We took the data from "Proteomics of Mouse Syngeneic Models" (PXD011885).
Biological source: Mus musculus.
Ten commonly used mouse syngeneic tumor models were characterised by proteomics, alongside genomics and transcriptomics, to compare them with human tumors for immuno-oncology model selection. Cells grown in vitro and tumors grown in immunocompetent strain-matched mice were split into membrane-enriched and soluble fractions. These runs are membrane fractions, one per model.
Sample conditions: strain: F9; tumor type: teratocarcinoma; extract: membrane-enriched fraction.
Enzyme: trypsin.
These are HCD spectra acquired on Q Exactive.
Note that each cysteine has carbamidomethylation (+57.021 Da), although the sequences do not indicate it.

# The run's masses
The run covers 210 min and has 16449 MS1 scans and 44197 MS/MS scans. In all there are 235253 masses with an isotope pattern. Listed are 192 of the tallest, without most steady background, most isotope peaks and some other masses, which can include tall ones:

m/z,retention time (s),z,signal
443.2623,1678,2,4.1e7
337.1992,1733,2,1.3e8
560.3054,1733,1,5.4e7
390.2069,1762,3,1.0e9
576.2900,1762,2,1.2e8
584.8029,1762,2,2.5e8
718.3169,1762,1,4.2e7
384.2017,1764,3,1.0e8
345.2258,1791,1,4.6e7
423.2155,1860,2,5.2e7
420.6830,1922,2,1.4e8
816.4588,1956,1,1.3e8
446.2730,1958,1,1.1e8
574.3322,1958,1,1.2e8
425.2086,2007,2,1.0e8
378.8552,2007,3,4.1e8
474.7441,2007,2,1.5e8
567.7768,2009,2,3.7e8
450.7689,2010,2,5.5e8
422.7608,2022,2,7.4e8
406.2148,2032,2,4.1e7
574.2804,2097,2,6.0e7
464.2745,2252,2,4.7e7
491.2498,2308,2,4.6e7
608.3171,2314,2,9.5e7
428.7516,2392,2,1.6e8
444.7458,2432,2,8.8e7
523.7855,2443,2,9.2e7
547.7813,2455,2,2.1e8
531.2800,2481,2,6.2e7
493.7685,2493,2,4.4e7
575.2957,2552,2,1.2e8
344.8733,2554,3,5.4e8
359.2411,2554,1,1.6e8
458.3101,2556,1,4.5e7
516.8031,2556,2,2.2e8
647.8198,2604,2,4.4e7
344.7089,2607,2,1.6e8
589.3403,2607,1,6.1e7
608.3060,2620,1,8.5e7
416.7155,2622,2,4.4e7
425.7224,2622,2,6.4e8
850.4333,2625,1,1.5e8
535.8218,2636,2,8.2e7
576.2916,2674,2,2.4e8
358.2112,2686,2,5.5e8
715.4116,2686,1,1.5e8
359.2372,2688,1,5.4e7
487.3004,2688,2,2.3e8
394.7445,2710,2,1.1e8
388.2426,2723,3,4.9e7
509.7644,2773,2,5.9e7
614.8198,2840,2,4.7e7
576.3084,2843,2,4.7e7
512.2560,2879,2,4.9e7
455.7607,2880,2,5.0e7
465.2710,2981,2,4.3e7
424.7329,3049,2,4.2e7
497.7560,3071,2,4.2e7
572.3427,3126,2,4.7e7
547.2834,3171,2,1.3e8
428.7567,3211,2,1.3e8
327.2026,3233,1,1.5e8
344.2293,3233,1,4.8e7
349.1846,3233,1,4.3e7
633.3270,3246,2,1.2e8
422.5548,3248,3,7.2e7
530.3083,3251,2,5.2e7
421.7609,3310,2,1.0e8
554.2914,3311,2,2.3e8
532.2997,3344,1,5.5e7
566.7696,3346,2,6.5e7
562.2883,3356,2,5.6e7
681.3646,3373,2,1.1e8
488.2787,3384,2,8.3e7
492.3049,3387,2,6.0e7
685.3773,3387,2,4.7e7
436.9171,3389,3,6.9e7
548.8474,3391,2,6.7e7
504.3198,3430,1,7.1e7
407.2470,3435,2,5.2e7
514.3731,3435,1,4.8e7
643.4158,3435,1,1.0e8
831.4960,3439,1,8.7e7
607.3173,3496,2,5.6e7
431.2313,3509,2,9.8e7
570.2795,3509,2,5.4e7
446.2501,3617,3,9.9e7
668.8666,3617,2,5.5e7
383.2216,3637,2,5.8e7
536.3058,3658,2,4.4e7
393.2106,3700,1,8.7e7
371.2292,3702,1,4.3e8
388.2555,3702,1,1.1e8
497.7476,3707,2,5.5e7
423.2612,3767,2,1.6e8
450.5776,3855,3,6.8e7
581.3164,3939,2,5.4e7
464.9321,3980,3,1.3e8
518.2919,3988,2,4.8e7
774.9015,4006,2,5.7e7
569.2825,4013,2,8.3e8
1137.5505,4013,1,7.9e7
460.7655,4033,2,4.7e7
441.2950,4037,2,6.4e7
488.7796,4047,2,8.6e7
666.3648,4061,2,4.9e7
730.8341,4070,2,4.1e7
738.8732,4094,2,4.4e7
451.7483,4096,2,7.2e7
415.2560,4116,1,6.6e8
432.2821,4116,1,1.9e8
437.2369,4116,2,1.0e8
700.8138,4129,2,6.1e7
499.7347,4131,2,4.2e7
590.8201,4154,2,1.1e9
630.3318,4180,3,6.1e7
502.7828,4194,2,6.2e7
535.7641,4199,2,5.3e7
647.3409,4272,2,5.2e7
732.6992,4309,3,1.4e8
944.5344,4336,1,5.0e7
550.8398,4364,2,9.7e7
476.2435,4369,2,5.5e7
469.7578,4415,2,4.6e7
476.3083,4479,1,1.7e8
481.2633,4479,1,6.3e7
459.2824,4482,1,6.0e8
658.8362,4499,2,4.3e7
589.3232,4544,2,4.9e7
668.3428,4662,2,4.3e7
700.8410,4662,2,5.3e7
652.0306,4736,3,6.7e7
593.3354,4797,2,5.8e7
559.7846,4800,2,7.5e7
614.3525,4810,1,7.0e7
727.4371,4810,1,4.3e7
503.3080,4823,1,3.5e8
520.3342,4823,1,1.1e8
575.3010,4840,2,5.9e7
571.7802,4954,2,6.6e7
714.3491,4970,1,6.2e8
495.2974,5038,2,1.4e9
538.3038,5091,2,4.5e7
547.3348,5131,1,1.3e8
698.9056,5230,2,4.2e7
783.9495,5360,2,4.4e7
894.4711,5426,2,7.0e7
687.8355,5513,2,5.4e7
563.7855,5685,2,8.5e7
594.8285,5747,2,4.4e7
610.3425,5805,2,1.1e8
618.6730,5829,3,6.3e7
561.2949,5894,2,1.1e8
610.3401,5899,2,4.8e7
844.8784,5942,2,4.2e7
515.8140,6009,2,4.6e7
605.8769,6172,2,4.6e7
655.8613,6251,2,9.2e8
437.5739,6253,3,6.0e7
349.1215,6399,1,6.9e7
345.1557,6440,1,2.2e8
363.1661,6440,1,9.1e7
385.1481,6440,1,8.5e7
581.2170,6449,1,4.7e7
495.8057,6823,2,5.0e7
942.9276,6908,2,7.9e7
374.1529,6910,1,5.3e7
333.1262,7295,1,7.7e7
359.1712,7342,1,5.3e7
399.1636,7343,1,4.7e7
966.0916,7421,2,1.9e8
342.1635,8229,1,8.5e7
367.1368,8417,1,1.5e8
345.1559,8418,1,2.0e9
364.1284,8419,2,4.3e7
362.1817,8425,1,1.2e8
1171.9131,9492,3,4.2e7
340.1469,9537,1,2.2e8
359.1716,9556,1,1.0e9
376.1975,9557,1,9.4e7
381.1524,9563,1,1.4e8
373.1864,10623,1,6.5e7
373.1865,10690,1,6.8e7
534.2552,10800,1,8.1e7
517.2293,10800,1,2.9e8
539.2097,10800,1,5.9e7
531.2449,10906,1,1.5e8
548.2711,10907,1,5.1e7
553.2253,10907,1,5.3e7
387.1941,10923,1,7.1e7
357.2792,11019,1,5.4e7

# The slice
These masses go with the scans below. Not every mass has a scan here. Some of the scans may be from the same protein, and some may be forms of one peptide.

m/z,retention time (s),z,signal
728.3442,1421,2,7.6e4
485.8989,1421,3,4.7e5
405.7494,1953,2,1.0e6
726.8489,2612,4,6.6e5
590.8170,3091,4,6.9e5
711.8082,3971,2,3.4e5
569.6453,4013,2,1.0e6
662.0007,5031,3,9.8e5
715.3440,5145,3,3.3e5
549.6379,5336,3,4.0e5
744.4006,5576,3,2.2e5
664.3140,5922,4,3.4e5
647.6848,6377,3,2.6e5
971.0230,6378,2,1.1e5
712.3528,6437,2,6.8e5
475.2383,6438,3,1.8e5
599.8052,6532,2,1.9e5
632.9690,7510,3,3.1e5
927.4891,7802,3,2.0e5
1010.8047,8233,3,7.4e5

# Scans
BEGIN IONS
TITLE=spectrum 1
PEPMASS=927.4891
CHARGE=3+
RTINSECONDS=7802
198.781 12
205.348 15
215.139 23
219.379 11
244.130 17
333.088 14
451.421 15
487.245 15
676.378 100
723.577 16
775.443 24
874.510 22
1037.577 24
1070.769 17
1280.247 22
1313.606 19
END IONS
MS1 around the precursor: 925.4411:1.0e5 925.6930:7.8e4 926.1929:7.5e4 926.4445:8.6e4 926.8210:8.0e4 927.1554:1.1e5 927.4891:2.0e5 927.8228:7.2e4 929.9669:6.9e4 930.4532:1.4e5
Proposed sequence: TILTPFSGPPTSQADLDYVVPQIYR picked at isotope +2 (confidence 0.60)
Protein: GPI ethanolamine phosphate transferase 3, catalytic subunit (Pigo, Q562G0), if the peptide is right
Fragment annotation: 215.139 (b2), 676.378 (y5), 775.443 (y6), 874.510 (y7), 1037.577 (y8)

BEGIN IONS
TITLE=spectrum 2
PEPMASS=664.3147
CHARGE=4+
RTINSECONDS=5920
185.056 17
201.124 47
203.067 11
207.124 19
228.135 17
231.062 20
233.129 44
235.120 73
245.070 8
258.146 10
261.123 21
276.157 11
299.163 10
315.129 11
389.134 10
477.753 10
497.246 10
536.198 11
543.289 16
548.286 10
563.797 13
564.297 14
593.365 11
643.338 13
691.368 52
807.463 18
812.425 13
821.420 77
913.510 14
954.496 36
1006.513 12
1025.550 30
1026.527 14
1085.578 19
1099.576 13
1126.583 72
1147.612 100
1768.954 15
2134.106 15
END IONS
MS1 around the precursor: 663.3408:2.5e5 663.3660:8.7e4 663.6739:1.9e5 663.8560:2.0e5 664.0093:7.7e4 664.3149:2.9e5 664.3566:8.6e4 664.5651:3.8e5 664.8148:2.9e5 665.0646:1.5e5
Proposed sequence: DDTGFQEGYPYPHPHTLYFLEK (confidence 0.90)
Protein: Large ribosomal subunit protein mL37 (Mrpl37, Q921S7)
Fragment annotation: 203.067 (a2), 231.062 (b2), 258.146 (y2-18), 276.157 (y2), 315.129 (int(QEG)), 389.134 (b4), 536.198 (b5), 691.368 (y11^2), 812.425 (y13-18^2), 821.420 (y13^2), 913.510 (y7), 1147.612 (y9)

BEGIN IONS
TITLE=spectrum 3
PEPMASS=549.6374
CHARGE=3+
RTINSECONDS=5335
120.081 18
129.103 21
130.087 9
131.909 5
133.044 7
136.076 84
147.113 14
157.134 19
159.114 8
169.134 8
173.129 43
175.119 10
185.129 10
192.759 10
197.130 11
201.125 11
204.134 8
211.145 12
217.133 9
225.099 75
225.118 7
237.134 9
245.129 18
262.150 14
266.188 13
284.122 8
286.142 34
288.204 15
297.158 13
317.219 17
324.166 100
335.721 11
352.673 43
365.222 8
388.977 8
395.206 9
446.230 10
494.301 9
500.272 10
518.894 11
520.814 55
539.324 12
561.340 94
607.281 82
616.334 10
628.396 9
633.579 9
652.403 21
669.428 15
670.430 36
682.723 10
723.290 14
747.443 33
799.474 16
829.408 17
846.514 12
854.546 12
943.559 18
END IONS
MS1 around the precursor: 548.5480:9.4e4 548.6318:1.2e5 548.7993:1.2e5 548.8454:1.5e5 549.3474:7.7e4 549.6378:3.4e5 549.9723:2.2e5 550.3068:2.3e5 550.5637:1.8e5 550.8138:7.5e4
Proposed sequence: SHVPGEPPVSVPFLGK (confidence 0.99)
Protein: GPI ethanolamine phosphate transferase 3, catalytic subunit (Pigo, Q562G0)
Fragment annotation: 120.081 (imm(F)), 129.103 (y1-18), 130.087 (y1-17), 147.113 (y1), 159.114 (y3^2), 169.134 (int(VP-28)), 197.130 (int(VP)), 204.134 (y2), 217.133 (int(PF-28)), 225.099 (b2), 237.134 (int(HV)), 245.129 (int(PF)), 317.219 (y3), 324.166 (b3), 352.673 (b7^2), 365.222 (y7-18^2), 520.814 (y10^2), 561.340 (y5), 607.281 (b6), 747.443 (y7), 846.514 (y8), 943.559 (y9)

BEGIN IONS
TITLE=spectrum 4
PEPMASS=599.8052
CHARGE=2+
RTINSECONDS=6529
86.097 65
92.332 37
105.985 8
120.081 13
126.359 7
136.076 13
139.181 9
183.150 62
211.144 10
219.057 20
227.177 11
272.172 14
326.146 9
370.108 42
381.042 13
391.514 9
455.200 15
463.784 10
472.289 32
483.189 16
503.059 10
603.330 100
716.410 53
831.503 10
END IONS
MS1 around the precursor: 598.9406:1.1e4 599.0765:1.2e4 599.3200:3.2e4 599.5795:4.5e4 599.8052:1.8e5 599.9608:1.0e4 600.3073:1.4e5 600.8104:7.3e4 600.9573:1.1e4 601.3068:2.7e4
Proposed sequence: HKSQDSLMPR (confidence 0.60)
Protein: Zinc finger protein 512B (Zfp512b, B7ZCR6), if the peptide is right
Fragment annotation: 86.097 (imm(L/I)), 272.172 (y2), 603.330 (y5)

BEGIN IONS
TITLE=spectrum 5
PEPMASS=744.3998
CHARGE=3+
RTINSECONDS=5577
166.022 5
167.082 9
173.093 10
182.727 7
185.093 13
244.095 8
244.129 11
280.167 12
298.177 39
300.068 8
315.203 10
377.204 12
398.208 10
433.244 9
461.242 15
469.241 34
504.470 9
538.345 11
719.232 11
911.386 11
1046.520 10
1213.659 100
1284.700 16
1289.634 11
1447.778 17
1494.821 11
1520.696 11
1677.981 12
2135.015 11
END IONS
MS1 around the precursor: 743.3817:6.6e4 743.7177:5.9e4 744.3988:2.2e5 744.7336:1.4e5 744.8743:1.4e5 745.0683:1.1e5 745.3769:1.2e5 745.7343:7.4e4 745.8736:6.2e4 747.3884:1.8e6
Proposed sequence: AATSGVPSIYAPSIYTHLSPAK (confidence 0.60)
Protein: Lipolysis-stimulated lipoprotein receptor (Lsr, Q99KG5), if the peptide is right
Fragment annotation: 167.082 (int(PS-18)), 173.093 (int(AT)), 185.093 (int(PS)), 244.129 (b3), 298.177 (y3-17), 315.203 (y3), 461.242 (int(PSIY)), 469.241 (b6-18), 1213.659 (y11), 1284.700 (y12)

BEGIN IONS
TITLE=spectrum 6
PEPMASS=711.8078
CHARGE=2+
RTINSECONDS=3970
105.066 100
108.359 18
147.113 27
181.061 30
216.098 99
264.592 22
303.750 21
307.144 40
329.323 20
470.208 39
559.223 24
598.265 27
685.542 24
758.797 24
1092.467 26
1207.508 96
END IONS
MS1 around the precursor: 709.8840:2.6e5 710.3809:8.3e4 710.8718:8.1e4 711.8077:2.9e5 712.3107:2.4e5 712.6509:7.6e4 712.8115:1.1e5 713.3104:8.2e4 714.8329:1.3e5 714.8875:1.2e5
Proposed sequence: SQDSMYLQYCK (confidence 0.99)
Protein: Palmitoyltransferase ZDHHC6 (Zdhhc6, Q9CPV7)
Fragment annotation: 147.113 (y1), 216.098 (b2), 307.144 (y2), 470.208 (y3), 598.265 (y4), 1207.508 (y9)

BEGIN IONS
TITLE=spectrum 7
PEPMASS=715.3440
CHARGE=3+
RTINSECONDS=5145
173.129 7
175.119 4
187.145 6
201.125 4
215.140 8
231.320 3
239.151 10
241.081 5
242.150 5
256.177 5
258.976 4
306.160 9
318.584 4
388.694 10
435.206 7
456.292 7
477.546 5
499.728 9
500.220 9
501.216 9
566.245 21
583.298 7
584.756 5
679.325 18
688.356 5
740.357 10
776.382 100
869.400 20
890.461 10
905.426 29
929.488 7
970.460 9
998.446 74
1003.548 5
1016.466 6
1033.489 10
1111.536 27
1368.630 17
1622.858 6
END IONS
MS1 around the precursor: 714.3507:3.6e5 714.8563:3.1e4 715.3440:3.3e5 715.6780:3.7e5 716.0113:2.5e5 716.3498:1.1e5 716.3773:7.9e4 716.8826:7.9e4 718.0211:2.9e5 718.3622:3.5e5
Proposed sequence: VRPEEEEELQEPLMEMR (confidence 0.99)
Protein: GPI ethanolamine phosphate transferase 3, catalytic subunit (Pigo, Q562G0)
Fragment annotation: 175.119 (y1), 239.151 (b2-17), 242.150 (int(LQ)), 256.177 (b2), 306.160 (y2), 388.694 (y6^2), 435.206 (y3), 499.728 (b8^2), 566.245 (y4), 679.325 (y5), 740.357 (b6), 776.382 (y6), 869.400 (b7), 905.426 (y7), 998.446 (b8), 1016.466 (y8-17), 1033.489 (y8), 1111.536 (b9), 1368.630 (b11)

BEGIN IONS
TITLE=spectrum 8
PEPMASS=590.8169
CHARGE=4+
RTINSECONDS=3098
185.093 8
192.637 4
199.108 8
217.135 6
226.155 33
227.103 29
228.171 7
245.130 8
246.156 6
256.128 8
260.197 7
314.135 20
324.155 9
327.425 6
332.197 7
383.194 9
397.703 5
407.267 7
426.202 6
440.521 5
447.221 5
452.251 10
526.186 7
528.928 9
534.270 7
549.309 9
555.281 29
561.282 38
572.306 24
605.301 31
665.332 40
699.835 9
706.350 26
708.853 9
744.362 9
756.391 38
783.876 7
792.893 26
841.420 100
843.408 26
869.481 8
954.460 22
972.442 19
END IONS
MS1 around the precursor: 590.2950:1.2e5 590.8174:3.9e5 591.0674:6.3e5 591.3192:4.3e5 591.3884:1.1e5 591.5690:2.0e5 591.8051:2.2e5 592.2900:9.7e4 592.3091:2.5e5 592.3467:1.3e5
Proposed sequence: VKPKPEPPASPFLEHTSSGQAR (confidence 0.99)
Protein: Protoheme IX farnesyltransferase, mitochondrial (Cox10, Q8CFY5)
Fragment annotation: 185.093 (int(SP)), 199.108 (int(PE-28)), 217.135 (int(PF-28)), 226.155 (int(KP)), 227.103 (int(PE)), 228.171 (b2), 245.130 (int(PF)), 246.156 (y2), 256.128 (int(PAS)), 324.155 (int(PEP)), 452.251 (int(PKPE)), 528.928 (y15^3), 534.270 (y10-18^2), 561.282 (y16^3), 605.301 (y6), 665.332 (y12^2), 699.835 (y13-18^2), 706.350 (y7), 708.853 (y13^2), 744.362 (y14^2), 792.893 (y15^2), 841.420 (y16^2), 843.408 (y8), 954.460 (y18^2), 972.442 (y9)

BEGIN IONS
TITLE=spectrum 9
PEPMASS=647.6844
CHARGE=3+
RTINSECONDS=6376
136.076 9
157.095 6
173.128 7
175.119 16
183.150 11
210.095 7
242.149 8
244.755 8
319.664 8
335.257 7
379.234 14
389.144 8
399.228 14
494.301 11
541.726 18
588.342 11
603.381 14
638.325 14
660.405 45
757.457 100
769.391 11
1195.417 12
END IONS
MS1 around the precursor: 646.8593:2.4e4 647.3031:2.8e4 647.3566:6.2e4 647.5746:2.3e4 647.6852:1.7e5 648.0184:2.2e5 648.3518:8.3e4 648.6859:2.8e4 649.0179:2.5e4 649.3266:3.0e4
Proposed sequence: SPLTILQDDNSPGTLTLR (confidence 0.90)
Protein: Cell division cycle-associated protein 3 (Cdca3, Q99M54)
Fragment annotation: 157.095 (a2), 175.119 (y1), 242.149 (int(LQ)), 379.234 (y7^2), 399.228 (b4), 494.301 (b5-18), 603.381 (y5), 660.405 (y6), 757.457 (y7)

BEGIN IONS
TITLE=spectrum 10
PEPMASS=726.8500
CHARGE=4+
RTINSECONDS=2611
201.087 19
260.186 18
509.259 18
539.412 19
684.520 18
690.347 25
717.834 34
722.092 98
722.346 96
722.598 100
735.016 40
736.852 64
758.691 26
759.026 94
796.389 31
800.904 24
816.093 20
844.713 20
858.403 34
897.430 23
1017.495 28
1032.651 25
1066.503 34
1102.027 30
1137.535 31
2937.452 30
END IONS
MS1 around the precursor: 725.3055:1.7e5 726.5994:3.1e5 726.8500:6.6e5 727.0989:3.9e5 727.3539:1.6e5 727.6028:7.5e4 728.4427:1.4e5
Proposed sequence: QSAETIAASQNSDKPSRDPETPQSSGSK picked at isotope +1 (confidence 0.90)
Protein: Cell division cycle-associated protein 3 (Cdca3, Q99M54)
Fragment annotation: 201.087 (int(AE)), 690.347 (y7), 722.092 (precursor-18^4), 722.346 (precursor-17^4), 722.598 (precursor-17^4 iso1), 735.016 (y21^3), 736.852 (y14^2), 758.691 (y22^3), 759.026 (y22^3 iso1), 796.389 (y23^3), 800.904 (y15^2), 858.403 (y16^2), 1017.495 (y10), 1066.503 (y20^2), 1102.027 (y21^2), 1137.535 (y22^2)

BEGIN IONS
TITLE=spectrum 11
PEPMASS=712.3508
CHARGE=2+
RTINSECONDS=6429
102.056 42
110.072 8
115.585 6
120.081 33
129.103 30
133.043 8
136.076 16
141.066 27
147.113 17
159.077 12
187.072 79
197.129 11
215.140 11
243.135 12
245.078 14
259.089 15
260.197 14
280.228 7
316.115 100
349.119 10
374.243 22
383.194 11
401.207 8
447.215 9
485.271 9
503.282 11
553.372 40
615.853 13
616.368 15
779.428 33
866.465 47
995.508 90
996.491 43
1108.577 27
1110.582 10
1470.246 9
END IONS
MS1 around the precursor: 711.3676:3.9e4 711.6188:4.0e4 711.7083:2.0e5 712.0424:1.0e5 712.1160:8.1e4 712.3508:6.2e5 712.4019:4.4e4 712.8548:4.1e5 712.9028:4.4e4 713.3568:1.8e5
Proposed sequence: ADEIESYLENLK (confidence 0.90)
Protein: Transmembrane protein 87A (Tmem87a, Q8BXN9)
Fragment annotation: 102.056 (imm(E)), 129.103 (y1-18), 136.076 (imm(Y)), 147.113 (y1), 159.077 (a2), 187.072 (b2), 215.140 (int(EI-28)), 243.135 (int(EI)), 245.078 (int(DE)), 260.197 (y2), 316.115 (b3), 374.243 (y3), 485.271 (y4-18), 503.282 (y4), 616.368 (y5), 779.428 (y6), 866.465 (y7), 995.508 (y8)

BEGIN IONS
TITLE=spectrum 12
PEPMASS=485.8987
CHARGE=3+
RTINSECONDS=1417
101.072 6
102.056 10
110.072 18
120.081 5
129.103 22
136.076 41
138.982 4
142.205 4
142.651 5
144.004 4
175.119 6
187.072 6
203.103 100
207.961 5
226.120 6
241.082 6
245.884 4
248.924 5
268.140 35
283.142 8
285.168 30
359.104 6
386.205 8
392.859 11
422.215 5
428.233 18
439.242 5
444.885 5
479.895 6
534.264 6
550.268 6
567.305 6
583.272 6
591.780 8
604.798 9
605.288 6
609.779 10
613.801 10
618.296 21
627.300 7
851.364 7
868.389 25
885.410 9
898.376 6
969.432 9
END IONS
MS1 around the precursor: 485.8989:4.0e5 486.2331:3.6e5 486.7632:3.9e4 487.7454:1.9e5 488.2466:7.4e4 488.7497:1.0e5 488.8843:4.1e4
Proposed sequence: QRPGQEGDKGEAPS (confidence 0.90)
Protein: Protoheme IX farnesyltransferase, mitochondrial (Cox10, Q8CFY5)
Fragment annotation: 101.072 (a1), 102.056 (imm(E)), 187.072 (int(EG)), 203.103 (y2), 268.140 (b2-17), 283.142 (int(PGQ)), 285.168 (b2), 386.205 (int(KGEA)), 422.215 (b4-17), 439.242 (b4), 479.895 (precursor-18^3), 567.305 (b5), 583.272 (b11-17^2), 591.780 (b11^2), 618.296 (b12-18^2), 627.300 (b12^2), 851.364 (b8-17), 868.389 (b8)

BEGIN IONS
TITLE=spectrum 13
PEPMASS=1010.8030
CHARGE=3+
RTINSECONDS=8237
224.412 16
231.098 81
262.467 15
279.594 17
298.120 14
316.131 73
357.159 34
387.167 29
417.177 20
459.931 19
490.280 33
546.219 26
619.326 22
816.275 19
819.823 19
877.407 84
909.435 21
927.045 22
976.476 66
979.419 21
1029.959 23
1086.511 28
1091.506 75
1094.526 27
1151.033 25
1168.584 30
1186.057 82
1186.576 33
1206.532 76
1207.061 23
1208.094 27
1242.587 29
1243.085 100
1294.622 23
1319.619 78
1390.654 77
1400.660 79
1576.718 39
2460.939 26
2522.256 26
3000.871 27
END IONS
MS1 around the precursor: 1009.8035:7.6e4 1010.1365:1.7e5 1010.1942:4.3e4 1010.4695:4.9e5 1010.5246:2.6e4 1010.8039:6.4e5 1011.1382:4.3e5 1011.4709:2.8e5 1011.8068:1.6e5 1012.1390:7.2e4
Proposed sequence: TEWEALELTDHQ(+0.98)WALDDVEEELMAR (confidence 0.90)
Protein: ER membrane protein complex subunit 3 (Emc3, Q99KI3)
Fragment annotation: 231.098 (b2), 298.120 (int(EW-18)), 316.131 (int(EW)), 387.167 (int(WEA)), 417.177 (b3), 490.280 (y4), 546.219 (b4), 619.326 (y5), 877.407 (y7), 976.476 (y8), 1029.959 (y17^2), 1086.511 (y18^2), 1091.506 (y9), 1151.033 (y19^2), 1206.532 (y10), 1243.085 (y21^2), 1319.619 (y11), 1390.654 (y12), 1400.660 (y23^2), 1576.718 (y13)

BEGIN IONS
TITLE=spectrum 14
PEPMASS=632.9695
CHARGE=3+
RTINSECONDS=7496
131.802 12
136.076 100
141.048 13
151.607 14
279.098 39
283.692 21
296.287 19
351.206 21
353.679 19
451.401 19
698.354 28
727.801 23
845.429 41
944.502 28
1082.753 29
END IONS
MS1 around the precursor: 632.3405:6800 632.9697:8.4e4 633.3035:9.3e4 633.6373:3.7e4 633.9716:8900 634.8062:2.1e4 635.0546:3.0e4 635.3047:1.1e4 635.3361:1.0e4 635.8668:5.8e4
Proposed sequence: YDVDTLDMVFLDHWK (confidence 0.90)
Protein: Catechol O-methyltransferase (Comt, O88587)
Fragment annotation: 136.076 (imm(Y)), 279.098 (b2), 698.354 (y5), 845.429 (y6), 944.502 (y7)

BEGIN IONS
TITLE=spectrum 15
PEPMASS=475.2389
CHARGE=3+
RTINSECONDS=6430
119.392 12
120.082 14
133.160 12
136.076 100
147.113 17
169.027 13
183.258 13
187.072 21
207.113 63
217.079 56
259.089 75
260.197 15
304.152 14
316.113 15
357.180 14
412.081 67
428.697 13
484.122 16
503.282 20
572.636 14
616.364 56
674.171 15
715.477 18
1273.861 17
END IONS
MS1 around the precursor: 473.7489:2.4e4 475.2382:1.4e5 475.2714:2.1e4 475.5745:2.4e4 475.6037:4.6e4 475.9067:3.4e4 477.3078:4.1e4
Same neutral mass as scan 11, in a different charge state and at about the same time. The peaks in common include scan 11's b2, b3, y1, y2, y4 and y5.
Proposed sequence: ADEIESYLENLK (confidence 0.99)
Protein: Transmembrane protein 87A (Tmem87a, Q8BXN9)
Fragment annotation: 136.076 (imm(Y)), 147.113 (y1), 187.072 (b2), 260.197 (y2), 316.113 (b3), 503.282 (y4), 616.364 (y5)

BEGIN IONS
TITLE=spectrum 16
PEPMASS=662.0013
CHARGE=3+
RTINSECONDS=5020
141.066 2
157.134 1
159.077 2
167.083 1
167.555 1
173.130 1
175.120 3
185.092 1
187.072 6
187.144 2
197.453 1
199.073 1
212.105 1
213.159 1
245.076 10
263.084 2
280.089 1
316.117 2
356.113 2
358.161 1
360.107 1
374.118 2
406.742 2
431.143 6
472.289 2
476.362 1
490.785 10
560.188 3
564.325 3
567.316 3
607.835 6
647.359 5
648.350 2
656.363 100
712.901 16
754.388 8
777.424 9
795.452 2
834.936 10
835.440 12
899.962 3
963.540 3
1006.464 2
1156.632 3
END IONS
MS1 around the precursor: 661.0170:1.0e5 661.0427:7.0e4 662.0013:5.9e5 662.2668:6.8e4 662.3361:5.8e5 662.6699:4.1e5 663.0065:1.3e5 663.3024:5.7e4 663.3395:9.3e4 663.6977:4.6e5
Proposed sequence: ADEDELPSFPAPSRPLSR (confidence 0.99)
Protein: Protoheme IX farnesyltransferase, mitochondrial (Cox10, Q8CFY5)
Fragment annotation: 159.077 (a2), 167.083 (int(PS-18)), 175.120 (y1), 185.092 (int(PS)), 187.072 (b2), 245.076 (int(DE)), 316.117 (b3), 358.161 (int(DEL)), 360.107 (int(DED)), 374.118 (int(EDE)), 406.742 (y7^2), 431.143 (b4), 472.289 (y4), 490.785 (y9^2), 560.188 (b5), 564.325 (y10^2), 607.835 (y11^2), 647.359 (y12-18^2), 656.363 (y12^2), 712.901 (y13^2), 777.424 (y14^2), 795.452 (y7-17), 834.936 (y15^2), 835.440 (y15^2 iso1), 963.540 (y9-17)

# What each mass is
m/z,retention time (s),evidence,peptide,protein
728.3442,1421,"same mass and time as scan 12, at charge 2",QRPGQEGDKGEAPS,Cox10
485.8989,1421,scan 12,QRPGQEGDKGEAPS,Cox10
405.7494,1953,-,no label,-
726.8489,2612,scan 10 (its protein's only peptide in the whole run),QSAETIAASQNSDKPSRDPETPQSSGSK picked at isotope +1,Cdca3 (rests on one peptide)
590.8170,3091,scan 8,VKPKPEPPASPFLEHTSSGQAR,Cox10
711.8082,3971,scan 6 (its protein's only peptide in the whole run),SQDSMYLQYCK,Zdhhc6 (rests on one peptide)
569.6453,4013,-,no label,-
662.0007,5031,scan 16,ADEDELPSFPAPSRPLSR,Cox10
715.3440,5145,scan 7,VRPEEEEELQEPLMEMR,Pigo
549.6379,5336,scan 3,SHVPGEPPVSVPFLGK,Pigo
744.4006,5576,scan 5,AATSGVPSIYAPSIYTHLSPAK (uncertain),"Lsr, if the peptide is right"
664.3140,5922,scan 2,DDTGFQEGYPYPHPHTLYFLEK,Mrpl37
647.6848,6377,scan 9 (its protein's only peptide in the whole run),SPLTILQDDNSPGTLTLR,Cdca3 (rests on one peptide)
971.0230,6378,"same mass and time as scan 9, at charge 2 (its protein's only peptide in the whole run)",SPLTILQDDNSPGTLTLR,Cdca3 (rests on one peptide)
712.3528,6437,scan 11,ADEIESYLENLK,Tmem87a
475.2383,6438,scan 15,ADEIESYLENLK,Tmem87a
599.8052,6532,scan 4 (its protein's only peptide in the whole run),HKSQDSLMPR (uncertain),"Zfp512b, if the peptide is right (rests on one peptide)"
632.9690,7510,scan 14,YDVDTLDMVFLDHWK,Comt
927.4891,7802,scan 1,TILTPFSGPPTSQADLDYVVPQIYR picked at isotope +2 (uncertain),"Pigo, if the peptide is right"
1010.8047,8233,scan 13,TEWEALELTDHQ(+0.98)WALDDVEEELMAR,Emc3

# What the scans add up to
- Scans 3 and 7: 2 peptides of GPI ethanolamine phosphate transferase 3, catalytic subunit (Pigo, Q562G0). These scans cover residues 96-111 and 993-1009 of its 1101 residues. Scan 1 may belong here too.
- Scans 8, 12 and 16: 3 peptides of Protoheme IX farnesyltransferase, mitochondrial (Cox10, Q8CFY5). These scans cover residues 72-111 and 430-443 of its 443 residues.
- Scans 9 and 10: 2 peptides of Cell division cycle-associated protein 3 (Cdca3, Q99M54). These scans cover residues 156-183 and 197-214 of its 266 residues.